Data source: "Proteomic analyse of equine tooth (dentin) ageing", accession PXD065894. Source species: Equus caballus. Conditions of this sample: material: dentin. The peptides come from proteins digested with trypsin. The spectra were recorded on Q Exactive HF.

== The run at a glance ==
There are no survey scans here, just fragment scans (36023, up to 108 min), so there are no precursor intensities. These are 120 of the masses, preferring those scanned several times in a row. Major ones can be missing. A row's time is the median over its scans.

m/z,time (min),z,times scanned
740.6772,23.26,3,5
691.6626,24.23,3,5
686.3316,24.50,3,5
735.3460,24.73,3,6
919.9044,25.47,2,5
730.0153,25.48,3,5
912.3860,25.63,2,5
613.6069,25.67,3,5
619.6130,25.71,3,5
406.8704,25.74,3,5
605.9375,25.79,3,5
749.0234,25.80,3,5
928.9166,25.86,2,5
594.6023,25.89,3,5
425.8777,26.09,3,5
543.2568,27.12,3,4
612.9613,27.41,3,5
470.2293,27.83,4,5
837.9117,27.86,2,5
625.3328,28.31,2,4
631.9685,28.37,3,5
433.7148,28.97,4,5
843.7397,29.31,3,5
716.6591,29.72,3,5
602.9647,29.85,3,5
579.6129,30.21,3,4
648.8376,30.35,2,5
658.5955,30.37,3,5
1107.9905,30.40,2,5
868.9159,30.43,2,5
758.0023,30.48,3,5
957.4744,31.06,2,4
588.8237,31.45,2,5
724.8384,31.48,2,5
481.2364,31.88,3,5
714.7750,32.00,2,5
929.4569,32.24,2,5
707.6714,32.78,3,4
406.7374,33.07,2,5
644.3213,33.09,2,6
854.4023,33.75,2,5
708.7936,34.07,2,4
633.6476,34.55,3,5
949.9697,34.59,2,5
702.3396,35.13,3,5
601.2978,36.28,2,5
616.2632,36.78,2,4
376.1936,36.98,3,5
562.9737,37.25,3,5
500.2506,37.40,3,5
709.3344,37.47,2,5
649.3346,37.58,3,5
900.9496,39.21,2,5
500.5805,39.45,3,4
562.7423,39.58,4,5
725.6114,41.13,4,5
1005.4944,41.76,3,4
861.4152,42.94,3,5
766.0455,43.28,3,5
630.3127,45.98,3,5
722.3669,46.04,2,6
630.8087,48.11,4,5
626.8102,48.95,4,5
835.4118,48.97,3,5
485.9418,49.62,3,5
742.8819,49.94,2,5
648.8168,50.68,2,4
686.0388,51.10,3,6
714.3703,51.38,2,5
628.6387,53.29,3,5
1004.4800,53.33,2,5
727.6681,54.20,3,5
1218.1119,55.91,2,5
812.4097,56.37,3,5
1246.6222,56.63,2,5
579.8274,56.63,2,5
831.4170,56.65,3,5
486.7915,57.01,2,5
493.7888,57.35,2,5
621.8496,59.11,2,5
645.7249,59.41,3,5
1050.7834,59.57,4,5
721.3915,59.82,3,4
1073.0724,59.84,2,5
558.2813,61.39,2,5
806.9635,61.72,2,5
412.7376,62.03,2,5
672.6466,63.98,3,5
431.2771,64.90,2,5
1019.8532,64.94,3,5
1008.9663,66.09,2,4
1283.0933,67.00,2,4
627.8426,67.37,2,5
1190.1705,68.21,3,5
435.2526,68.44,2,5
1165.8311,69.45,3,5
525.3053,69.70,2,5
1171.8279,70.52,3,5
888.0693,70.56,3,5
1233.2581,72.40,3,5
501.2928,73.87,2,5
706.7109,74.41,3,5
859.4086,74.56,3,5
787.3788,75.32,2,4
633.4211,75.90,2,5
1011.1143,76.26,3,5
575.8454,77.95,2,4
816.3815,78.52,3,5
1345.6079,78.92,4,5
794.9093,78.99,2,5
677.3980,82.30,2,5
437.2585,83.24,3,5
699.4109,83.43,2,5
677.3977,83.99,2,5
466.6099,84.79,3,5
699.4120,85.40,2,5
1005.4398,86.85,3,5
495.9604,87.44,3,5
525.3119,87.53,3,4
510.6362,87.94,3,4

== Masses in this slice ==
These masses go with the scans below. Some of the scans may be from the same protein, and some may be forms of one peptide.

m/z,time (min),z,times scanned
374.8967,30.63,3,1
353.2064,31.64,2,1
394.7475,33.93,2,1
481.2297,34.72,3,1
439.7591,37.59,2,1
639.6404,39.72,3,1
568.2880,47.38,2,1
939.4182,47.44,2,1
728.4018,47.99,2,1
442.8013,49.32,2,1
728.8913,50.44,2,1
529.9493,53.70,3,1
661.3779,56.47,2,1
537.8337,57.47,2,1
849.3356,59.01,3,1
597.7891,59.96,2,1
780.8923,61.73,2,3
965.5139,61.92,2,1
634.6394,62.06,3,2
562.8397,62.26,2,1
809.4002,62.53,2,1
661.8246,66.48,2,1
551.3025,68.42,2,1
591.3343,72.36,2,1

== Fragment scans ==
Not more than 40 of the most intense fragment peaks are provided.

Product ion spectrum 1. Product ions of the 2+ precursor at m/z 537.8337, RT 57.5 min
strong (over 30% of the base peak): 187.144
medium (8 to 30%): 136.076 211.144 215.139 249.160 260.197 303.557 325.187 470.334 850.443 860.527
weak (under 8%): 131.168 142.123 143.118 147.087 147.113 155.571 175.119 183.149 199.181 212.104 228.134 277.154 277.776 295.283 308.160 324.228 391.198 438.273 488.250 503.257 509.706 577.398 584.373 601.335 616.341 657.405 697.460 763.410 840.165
Proposed peptides: {"TIYLNPLLK": "99%"}
From: Cathepsin F (CTSF, A0A9L0THH0)
Labelled peaks: 147.11 y1, 260.20 y2, 470.33 y4, 584.37 y5, 697.46 y6, 860.53 y7, 215.14 b2, 187.14 a2, 183.15 internal-PL-CO, 211.14 internal-PL, 212.10 internal-NP, 228.13 internal-LN, 249.16 internal-IY-CO, 277.15 internal-IY, 324.23 internal-PLL, 325.19 internal-LNP, 391.20 internal-YLN, 438.27 internal-LNPL, 488.25 internal-YLNP, 136.08 imm. Y

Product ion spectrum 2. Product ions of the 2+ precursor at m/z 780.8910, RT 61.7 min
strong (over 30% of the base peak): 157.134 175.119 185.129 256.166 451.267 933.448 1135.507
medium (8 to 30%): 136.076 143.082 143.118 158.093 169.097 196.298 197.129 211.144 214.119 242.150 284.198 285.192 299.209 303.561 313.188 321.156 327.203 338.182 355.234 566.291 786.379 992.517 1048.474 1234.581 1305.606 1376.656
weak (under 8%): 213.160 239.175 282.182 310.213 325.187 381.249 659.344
Proposed peptides: {"ALAAQSIVEDMEQR": "90%"}
From: UDP-N-acetylglucosamine pyrophosphorylase 1 (UHMK1, A0A5F5PQT5)
Labelled peaks: 175.12 y1, 1234.58 y10, 1305.61 y11, 1376.66 y12, 185.13 b2, 256.17 b3, 327.20 b4, 158.09 y1-NH3, 157.13 a2, 299.21 a4, 143.08 internal-AA, 213.16 internal-IV

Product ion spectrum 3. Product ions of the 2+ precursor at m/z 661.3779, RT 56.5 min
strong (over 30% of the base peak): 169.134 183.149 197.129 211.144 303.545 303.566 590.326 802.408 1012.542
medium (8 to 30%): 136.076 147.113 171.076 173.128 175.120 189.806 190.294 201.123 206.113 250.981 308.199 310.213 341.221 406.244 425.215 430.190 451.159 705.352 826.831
Proposed peptides: {"VPLPLPN(deam)GASSLR": "99%"}
From: Amine oxidase (AOC2, A0A9L0TLM3)
Labelled peaks: 175.12 y1, 590.33 y6, 705.35 y7, 802.41 y8, 1012.54 y10, 197.13 b2, 310.21 b3, 169.13 a2, 173.13 internal-SL-CO, 183.15 internal-PL-CO, 201.12 internal-SL, 211.14 internal-PL, 308.20 internal-PLP

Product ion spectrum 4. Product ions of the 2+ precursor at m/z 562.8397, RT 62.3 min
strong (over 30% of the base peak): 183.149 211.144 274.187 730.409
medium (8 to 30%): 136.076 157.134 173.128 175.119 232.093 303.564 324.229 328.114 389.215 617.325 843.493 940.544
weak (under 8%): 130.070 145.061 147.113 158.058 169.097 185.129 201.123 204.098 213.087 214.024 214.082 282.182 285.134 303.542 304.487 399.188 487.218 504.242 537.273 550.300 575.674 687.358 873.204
Proposed peptides: {"ALPILLDDVR": "99%"}
From: HHIP like 1 (HHIPL1, F6SQN2)
Labelled peaks: 175.12 y1, 274.19 y2, 389.22 y3, 504.24 y4, 617.33 y5, 730.41 y6, 843.49 y7, 940.54 y8, 185.13 b2, 282.18 b3, 487.22 y4-NH3, 157.13 a2, 183.15 internal-LP-CO, 211.14 internal-LP, 324.23 internal-LPI

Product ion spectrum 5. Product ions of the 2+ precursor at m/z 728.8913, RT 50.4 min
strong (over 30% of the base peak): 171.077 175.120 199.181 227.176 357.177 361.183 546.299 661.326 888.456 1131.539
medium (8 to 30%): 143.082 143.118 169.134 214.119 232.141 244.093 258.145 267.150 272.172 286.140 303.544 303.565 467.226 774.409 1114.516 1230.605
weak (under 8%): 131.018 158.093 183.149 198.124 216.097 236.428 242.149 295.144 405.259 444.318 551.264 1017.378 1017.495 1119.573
Proposed peptides: {"LLVNENLN(deam)SNLGR": "98%"}
From: HHIP like 1 (HHIPL1, F6SQN2)
Labelled peaks: 175.12 y1, 232.14 y2, 546.30 y5, 661.33 y6, 774.41 y7, 888.46 y8, 1017.50 y9, 1131.54 y10, 1230.61 y11, 227.18 b2, 158.09 y1-NH3, 1114.52 y10-NH3, 199.18 a2, 214.12 internal-VN, 216.10 internal-NE-CO, 244.09 internal-NE, 357.18 internal-ENL

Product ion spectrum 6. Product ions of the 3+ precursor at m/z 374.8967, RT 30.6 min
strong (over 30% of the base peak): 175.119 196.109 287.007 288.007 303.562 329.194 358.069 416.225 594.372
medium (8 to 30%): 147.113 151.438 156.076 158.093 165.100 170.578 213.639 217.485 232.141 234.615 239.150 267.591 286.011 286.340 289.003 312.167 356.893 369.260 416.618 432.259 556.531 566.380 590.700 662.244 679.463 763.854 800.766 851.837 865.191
Proposed peptides: {"LVRPAGLSPGR": "99%"}
From: HHIP like 1 (HHIPL1, F6SQN2)
Labelled peaks: 175.12 y1, 232.14 y2, 329.19 y3, 165.10 y3 2+, 416.23 y4, 369.26 b3, 594.37 b6, 158.09 y1-NH3, 312.17 y3-NH3, 566.38 a6

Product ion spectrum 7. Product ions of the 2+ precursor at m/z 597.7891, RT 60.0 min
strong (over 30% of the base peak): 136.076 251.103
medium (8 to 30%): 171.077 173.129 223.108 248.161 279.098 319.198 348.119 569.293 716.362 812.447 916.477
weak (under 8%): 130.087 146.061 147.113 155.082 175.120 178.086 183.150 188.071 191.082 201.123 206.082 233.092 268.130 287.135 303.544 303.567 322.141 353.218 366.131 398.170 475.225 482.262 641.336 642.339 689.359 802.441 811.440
Proposed peptides: {"DYSLFSYATK": "99%"}
From: Pentraxin family member (CRP, F6PZG1)
Labelled peaks: 147.11 y1, 248.16 y2, 319.20 y3, 482.26 y4, 569.29 y5, 716.36 y6, 916.48 y8, 279.10 b2, 366.13 b3, 130.09 y1-NH3, 811.44 y7-H2O, 348.12 b3-H2O, 251.10 a2, 173.13 internal-SL-CO, 201.12 internal-SL, 322.14 internal-SYA, 398.17 internal-FSY, 136.08 imm. Y

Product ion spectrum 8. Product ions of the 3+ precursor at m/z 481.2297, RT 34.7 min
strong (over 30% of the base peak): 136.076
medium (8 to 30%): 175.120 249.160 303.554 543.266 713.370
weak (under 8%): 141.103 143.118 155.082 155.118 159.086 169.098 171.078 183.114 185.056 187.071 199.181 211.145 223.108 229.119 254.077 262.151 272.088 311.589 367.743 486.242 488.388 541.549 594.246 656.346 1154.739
Proposed peptides: {"YLDSSYGLGSHSR": "90%"}
From: Amine oxidase (AOC2, A0A9L0TLM3)
Labelled peaks: 175.12 y1, 262.15 y2, 486.24 y4, 543.27 y5, 656.35 y6, 713.37 y7, 249.16 a2, 229.12 internal-LD, 136.08 imm. Y

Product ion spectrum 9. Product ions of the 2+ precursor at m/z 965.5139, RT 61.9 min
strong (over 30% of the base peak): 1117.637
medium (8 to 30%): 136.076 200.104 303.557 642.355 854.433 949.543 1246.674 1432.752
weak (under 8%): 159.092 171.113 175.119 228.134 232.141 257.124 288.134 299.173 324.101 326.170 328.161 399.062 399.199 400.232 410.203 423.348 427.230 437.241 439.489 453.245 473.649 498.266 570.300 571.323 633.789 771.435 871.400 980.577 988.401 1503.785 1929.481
Proposed peptides: {"VAGAQAWEPAPPELLGPAR": "99%"}
From: Cathepsin F (CTSF, A0A9L0THH0)
Labelled peaks: 175.12 y1, 400.23 y4, 949.54 y9, 1117.64 y11, 1246.67 y12, 1432.75 y13, 1503.79 y14, 171.11 b2, 228.13 b3, 299.17 b4, 427.23 b5, 498.27 b6, 410.20 b5-NH3, 200.10 internal-AQ, 257.12 internal-GAQ, 328.16 internal-AGAQ, 437.24 internal-PPEL, 159.09 imm. W

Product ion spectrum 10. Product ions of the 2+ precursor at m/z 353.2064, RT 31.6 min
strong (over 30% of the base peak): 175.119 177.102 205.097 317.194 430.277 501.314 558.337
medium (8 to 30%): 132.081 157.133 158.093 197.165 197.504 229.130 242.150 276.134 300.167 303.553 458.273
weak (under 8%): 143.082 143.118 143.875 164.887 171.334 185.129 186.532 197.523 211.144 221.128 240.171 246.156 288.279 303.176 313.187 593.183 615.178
Proposed peptides: {"FGALAAR": "99%"}
From: HHIP like 1 (HHIPL1, F6SQN2)
Labelled peaks: 175.12 y1, 246.16 y2, 317.19 y3, 430.28 y4, 501.31 y5, 558.34 y6, 205.10 b2, 276.13 b3, 158.09 y1-NH3, 229.13 y2-NH3, 300.17 y3-NH3, 177.10 a2, 143.08 internal-AA, 157.13 internal-AL-CO, 185.13 internal-AL, 242.15 internal-GAL, 313.19 internal-GALA

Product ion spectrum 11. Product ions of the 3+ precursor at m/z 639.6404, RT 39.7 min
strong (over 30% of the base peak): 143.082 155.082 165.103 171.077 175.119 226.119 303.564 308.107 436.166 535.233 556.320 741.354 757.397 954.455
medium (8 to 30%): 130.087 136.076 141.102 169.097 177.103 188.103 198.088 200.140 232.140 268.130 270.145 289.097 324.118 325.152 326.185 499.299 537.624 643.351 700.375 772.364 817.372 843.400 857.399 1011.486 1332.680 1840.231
Proposed peptides: {"FC(cam)QVPAGGAGGGTGGSGPGLGR": "99%"}
From: Latent-transforming growth factor beta-binding protein 3 (LTBP3, A0A3Q2H138)
Labelled peaks: 175.12 y1, 232.14 y2, 499.30 y5, 556.32 y6, 643.35 y7, 700.38 y8, 757.40 y9, 308.11 b2, 436.17 b3, 535.23 b4, 817.37 b8, 1011.49 y13-H2O, 226.12 internal-PAG

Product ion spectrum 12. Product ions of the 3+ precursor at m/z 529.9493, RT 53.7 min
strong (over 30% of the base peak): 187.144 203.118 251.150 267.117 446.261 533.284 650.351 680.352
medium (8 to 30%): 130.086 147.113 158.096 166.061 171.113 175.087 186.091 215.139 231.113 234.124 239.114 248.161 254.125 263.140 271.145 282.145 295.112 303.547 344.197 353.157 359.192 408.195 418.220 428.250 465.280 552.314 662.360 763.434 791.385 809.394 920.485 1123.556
Proposed peptides: {"TLLHTNVEFNRPF": "99%"}
From: Serpin family A member 1 (SERPINA1, F7CYP1)
Labelled peaks: 263.14 y2, 533.28 y4, 680.35 y5, 809.39 y6, 1123.56 y9, 215.14 b2, 465.28 b4, 791.39 y6-H2O, 662.36 b6-H2O, 187.14 a2, 353.16 internal-HTN, 418.22 internal-FNR

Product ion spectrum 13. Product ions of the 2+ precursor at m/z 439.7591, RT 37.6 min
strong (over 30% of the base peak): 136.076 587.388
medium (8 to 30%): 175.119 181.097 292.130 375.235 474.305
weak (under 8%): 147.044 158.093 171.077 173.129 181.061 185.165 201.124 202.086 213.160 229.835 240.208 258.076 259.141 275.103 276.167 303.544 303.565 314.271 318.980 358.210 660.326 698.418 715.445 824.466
Proposed peptides: {"YQLVVTR": "99%"}
From: Amine oxidase (AOC2, A0A9L0TLM3)
Labelled peaks: 175.12 y1, 276.17 y2, 375.24 y3, 474.31 y4, 587.39 y5, 715.45 y6, 292.13 b2, 158.09 y1-NH3, 259.14 y2-NH3, 358.21 y3-NH3, 698.42 y6-NH3, 275.10 b2-NH3, 173.13 internal-VT-CO, 185.17 internal-LV-CO, 201.12 internal-VT, 213.16 internal-LV, 136.08 imm. Y

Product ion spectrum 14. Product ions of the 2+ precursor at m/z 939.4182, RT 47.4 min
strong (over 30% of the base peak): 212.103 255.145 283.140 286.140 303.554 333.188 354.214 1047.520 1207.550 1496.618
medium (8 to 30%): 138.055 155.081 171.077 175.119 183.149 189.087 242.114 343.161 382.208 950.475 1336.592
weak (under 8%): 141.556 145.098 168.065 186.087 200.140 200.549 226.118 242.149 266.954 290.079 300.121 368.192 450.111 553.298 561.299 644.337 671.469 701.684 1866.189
Proposed peptides: {"PGGAVC(cam)EC(cam)PGGFQLDASR": "99%"}
From: Latent-transforming growth factor beta-binding protein 3 (LTBP3, A0A3Q2H138)
Labelled peaks: 175.12 y1, 333.19 y3, 561.30 y5, 950.48 y9, 1047.52 y10, 1207.55 y11, 1336.59 y12, 1496.62 y13, 155.08 b2, 212.10 b3, 283.14 b4, 382.21 b5, 255.15 a4, 354.21 a5, 186.09 internal-GGA, 242.15 internal-QL, 290.08 internal-C(cam)E, 450.11 internal-C(cam)EC(cam)

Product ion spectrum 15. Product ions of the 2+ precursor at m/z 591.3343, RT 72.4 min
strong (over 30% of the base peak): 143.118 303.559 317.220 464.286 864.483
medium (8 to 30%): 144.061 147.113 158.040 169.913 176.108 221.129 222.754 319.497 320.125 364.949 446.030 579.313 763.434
Proposed peptides: {"GLFTAIDFGLK": "99%"}
From: Sphingomyelin phosphodiesterase (SMPD1, F6PH25)
Labelled peaks: 147.11 y1, 317.22 y3, 464.29 y4, 579.31 y5, 763.43 y7, 864.48 y8, 143.12 a2, 320.13 internal-DFG

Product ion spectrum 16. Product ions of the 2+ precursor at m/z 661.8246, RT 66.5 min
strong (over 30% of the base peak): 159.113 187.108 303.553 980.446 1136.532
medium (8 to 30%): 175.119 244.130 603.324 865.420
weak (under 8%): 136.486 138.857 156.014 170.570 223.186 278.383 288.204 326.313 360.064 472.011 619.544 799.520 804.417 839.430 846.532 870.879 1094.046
Proposed peptides: {"SVGVDFDEWIR": "99%"}
From: HHIP like 1 (HHIPL1, F6SQN2)
Labelled peaks: 175.12 y1, 288.20 y2, 603.32 y4, 865.42 y6, 980.45 y7, 1136.53 y9, 187.11 b2, 244.13 b3, 159.11 a2

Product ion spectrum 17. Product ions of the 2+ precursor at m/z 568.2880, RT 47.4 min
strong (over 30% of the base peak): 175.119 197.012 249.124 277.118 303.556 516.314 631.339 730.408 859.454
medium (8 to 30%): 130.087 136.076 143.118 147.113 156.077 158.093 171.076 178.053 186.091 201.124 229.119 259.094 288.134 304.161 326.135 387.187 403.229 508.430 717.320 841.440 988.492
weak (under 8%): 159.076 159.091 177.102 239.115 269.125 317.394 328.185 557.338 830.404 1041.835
Proposed peptides: {"FEEVDLVER": "99%"}
From: HHIP like 1 (HHIPL1, F6SQN2)
Labelled peaks: 175.12 y1, 304.16 y2, 403.23 y3, 516.31 y4, 631.34 y5, 730.41 y6, 859.45 y7, 988.49 y8, 277.12 b2, 158.09 y1-NH3, 841.44 y7-H2O, 249.12 a2, 201.12 internal-EV-CO, 229.12 internal-EV, 259.09 internal-EE, 328.19 internal-VDL

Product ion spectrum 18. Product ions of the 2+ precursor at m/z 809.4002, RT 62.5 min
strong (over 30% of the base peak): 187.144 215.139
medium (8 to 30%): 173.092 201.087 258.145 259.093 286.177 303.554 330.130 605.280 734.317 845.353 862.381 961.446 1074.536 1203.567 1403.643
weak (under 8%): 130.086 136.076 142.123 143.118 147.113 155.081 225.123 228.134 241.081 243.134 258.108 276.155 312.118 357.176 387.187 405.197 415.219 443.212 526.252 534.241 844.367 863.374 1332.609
Proposed peptides: {"TLAEELVQEAEEEK": "99%"}
From: Olfactomedin like 1 (OLFML1, F6QLR9)
Labelled peaks: 147.11 y1, 276.16 y2, 405.20 y3, 534.24 y4, 605.28 y5, 734.32 y6, 862.38 y7, 961.45 y8, 1074.54 y9, 1203.57 y10, 1332.61 y11, 1403.64 y12, 215.14 b2, 286.18 b3, 415.22 b4, 130.09 y1-NH3, 258.15 y2-H2O, 387.19 y3-H2O, 844.37 y7-H2O, 845.35 y7-NH3, 526.25 b5-H2O, 187.14 a2, 173.09 internal-AE-CO, 201.09 internal-AE, 225.12 internal-EL-H2O, 228.13 internal-VQ, 241.08 internal-EE-H2O, 243.13 internal-EL, 258.11 internal-QE, 259.09 internal-EE, 312.12 internal-AEE-H2O, 330.13 internal-AEE, 357.18 internal-VQE, 443.21 internal-LAEE

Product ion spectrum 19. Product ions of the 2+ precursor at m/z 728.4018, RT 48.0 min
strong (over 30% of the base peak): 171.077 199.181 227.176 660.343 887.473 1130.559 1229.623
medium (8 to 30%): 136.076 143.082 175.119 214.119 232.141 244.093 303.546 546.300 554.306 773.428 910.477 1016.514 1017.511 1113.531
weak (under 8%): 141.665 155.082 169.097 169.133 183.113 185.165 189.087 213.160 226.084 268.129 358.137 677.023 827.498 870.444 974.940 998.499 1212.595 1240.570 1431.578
Relative to scan 5, this peptide measures about 0.98 Da lighter. Recurring here: that scan's b2, y1, y2 and y5. Moved by the same mass: that scan's y6 to 660.34, y7 to 773.43, y8 to 887.47, y9 to 1016.51, y10 to 1130.56.
Proposed peptides: {"LLVNENLNSNLGR": "99%"}
From: HHIP like 1 (HHIPL1, F6SQN2)
Labelled peaks: 175.12 y1, 232.14 y2, 546.30 y5, 660.34 y6, 773.43 y7, 887.47 y8, 1016.51 y9, 1130.56 y10, 1229.62 y11, 227.18 b2, 870.44 y8-NH3, 998.50 y9-H2O, 1113.53 y10-NH3, 1212.60 y11-NH3, 199.18 a2, 185.17 internal-LV-CO, 213.16 internal-LV, 214.12 internal-VN, 226.08 internal-NE-H2O, 244.09 internal-NE, 358.14 internal-NEN, 1017.51 y9 13C

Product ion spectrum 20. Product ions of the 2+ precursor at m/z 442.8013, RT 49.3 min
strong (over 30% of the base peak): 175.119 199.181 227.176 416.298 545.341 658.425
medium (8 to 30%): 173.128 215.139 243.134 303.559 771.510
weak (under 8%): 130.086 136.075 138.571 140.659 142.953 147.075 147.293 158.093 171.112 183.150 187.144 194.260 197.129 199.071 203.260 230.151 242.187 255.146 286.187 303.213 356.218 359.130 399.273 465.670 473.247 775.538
Proposed peptides: {"LIEILKR": "95%"}
From: Inositol 1,4,5-triphosphate receptor associated 2 (A0A9L0TP93)
Labelled peaks: 175.12 y1, 303.21 y2, 416.30 y3, 658.43 y5, 771.51 y6, 227.18 b2, 356.22 b3, 158.09 y1-NH3, 286.19 y2-NH3, 399.27 y3-NH3, 199.18 a2, 215.14 internal-IE-CO, 242.19 internal-LK, 243.13 internal-IE

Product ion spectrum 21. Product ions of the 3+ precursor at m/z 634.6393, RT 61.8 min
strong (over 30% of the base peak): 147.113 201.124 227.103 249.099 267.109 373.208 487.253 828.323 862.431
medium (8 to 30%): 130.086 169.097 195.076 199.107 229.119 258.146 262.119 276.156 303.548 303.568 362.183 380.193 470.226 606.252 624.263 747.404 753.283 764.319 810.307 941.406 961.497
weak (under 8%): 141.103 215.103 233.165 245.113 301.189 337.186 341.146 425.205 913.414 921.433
Proposed peptides: {"EHLQ(deam)DM(ox)GLVDLFNPEK": "98%"}
From: Antithrombin-III (SERPINC1, A0A9L0S3J2)
Labelled peaks: 147.11 y1, 276.16 y2, 373.21 y3, 487.25 y4, 747.40 y6, 862.43 y7, 961.50 y8, 267.11 b2, 380.19 b3, 624.26 b5, 828.32 b7, 941.41 b8, 130.09 y1-NH3, 258.15 y2-H2O, 470.23 y4-NH3, 249.10 b2-H2O, 362.18 b3-H2O, 606.25 b5-H2O, 753.28 b6-H2O, 764.32 b7-CH4SO, 810.31 b7-H2O, 913.41 a8, 199.11 internal-PE-CO, 201.12 internal-DL-CO, 215.10 internal-VD, 227.10 internal-PE, 229.12 internal-DL, 262.12 internal-FN, 341.15 internal-NPE

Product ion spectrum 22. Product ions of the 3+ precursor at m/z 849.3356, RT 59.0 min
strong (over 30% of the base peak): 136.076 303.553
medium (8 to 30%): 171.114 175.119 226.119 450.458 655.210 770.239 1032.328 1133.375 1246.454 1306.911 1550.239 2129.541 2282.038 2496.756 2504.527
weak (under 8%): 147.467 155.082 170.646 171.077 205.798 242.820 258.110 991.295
Proposed peptides: {"GEDGM(ox)C(cam)AGPLAGPALTFDDC(cam)C(cam)C(cam)R": "45%", "GEDGMC(cam)AGPLAGP(ox)ALTFDDC(cam)C(cam)C(cam)R": "25%", "GEDGMC(cam)AGP(ox)LAGPALTFDDC(cam)C(cam)C(cam)R": "25%"}
The site of the modification is ambiguous.
From: Latent-transforming growth factor beta-binding protein 3 (LTBP3, A0A3Q2H138)
Labelled peaks, assuming the first: 175.12 y1, 655.21 y4, 770.24 y5, 1032.33 y7, 1133.38 y8, 1246.45 y9

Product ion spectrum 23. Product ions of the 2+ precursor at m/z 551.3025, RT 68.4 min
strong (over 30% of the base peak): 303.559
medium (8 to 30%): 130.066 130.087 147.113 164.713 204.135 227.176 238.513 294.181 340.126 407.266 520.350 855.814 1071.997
Proposed peptides: {"(pyro)-QNNEILLFK": "99%"}
From: Pentraxin family member (CRP, F6PZG1)
Labelled peaks: 147.11 y1, 294.18 y2, 407.27 y3, 520.35 y4, 340.13 b3, 130.09 y1-NH3

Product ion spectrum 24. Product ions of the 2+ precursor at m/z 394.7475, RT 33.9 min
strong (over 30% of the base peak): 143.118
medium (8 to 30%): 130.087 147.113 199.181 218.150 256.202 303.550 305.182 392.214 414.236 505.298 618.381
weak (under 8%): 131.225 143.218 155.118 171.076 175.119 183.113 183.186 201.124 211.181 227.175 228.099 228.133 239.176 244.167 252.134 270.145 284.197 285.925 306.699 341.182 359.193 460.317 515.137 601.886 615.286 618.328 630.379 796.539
Proposed peptides: {"GLLLSASK": "98%"}
From: SEC14 like lipid binding 2 (SEC14L2, F7DIB3)
Labelled peaks: 147.11 y1, 305.18 y3, 392.21 y4, 505.30 y5, 618.38 y6, 284.20 b3, 130.09 y1-NH3, 143.12 a2, 256.20 a3, 183.11 internal-LS-H2O, 199.18 internal-LL-CO, 201.12 internal-LS, 227.18 internal-LL, 359.19 internal-LSAS

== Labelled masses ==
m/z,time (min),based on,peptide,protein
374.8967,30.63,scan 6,LVRPAGLSPGR,HHIPL1
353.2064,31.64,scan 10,FGALAAR,HHIPL1
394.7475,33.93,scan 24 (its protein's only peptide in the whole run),GLLLSASK,SEC14L2 (rests on one peptide)
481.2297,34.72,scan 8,YLDSSYGLGSHSR,AOC2
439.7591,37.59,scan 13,YQLVVTR,AOC2
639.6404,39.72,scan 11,FC(cam)QVPAGGAGGGTGGSGPGLGR,LTBP3
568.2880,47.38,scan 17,FEEVDLVER,HHIPL1
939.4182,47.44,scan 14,PGGAVC(cam)EC(cam)PGGFQLDASR,LTBP3
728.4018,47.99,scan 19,LLVNENLNSNLGR,HHIPL1
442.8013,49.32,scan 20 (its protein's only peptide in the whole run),LIEILKR,"Inositol 1,4,5-triphosphate receptor associated 2 (A0A9L0TP93) (rests on one peptide)"
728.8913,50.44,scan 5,LLVNENLN(deam)SNLGR,HHIPL1
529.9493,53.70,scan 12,TLLHTNVEFNRPF,SERPINA1
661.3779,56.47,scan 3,VPLPLPN(deam)GASSLR,AOC2
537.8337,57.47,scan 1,TIYLNPLLK,CTSF
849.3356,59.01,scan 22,GEDGM(ox)C(cam)AGPLAGPALTFDDC(cam)C(cam)C(cam)R (site uncertain),LTBP3
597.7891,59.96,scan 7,DYSLFSYATK,CRP
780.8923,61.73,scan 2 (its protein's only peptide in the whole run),ALAAQSIVEDMEQR,UHMK1 (rests on one peptide)
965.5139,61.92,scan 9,VAGAQAWEPAPPELLGPAR,CTSF
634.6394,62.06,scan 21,EHLQ(deam)DM(ox)GLVDLFNPEK,SERPINC1
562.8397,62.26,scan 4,ALPILLDDVR,HHIPL1
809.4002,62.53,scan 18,TLAEELVQEAEEEK,OLFML1
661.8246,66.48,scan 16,SVGVDFDEWIR,HHIPL1
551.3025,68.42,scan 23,(pyro)-QNNEILLFK,CRP
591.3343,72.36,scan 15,GLFTAIDFGLK,SMPD1

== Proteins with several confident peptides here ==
- Scans 1 and 9: 2 peptides of Cathepsin F (CTSF, A0A9L0THH0). These scans cover residues 25-43 and 220-228 of its 543 residues.
- Scans 3, 8 and 13: 3 peptides of Amine oxidase (AOC2, A0A9L0TLM3). These scans cover residues 285-297, 378-390 and 626-632 of its 756 residues.
- Scans 4, 5, 6, 10, 16, 17 and 19: 6 peptides of HHIP like 1 (HHIPL1, F6SQN2). These scans cover residues 69-75, 170-182, 280-290, 434-442, 684-694 and 744-753 of its 791 residues.
- Scans 7 and 23: 2 peptides of Pentraxin family member (CRP, F6PZG1). These scans cover residues 65-74 and 76-84 of its 223 residues.
- Scans 11, 14 and 22: 3 peptides of Latent-transforming growth factor beta-binding protein 3 (LTBP3, A0A3Q2H138). These scans cover residues 390-411, 1394-1416 and 1483-1500 of its 1554 residues.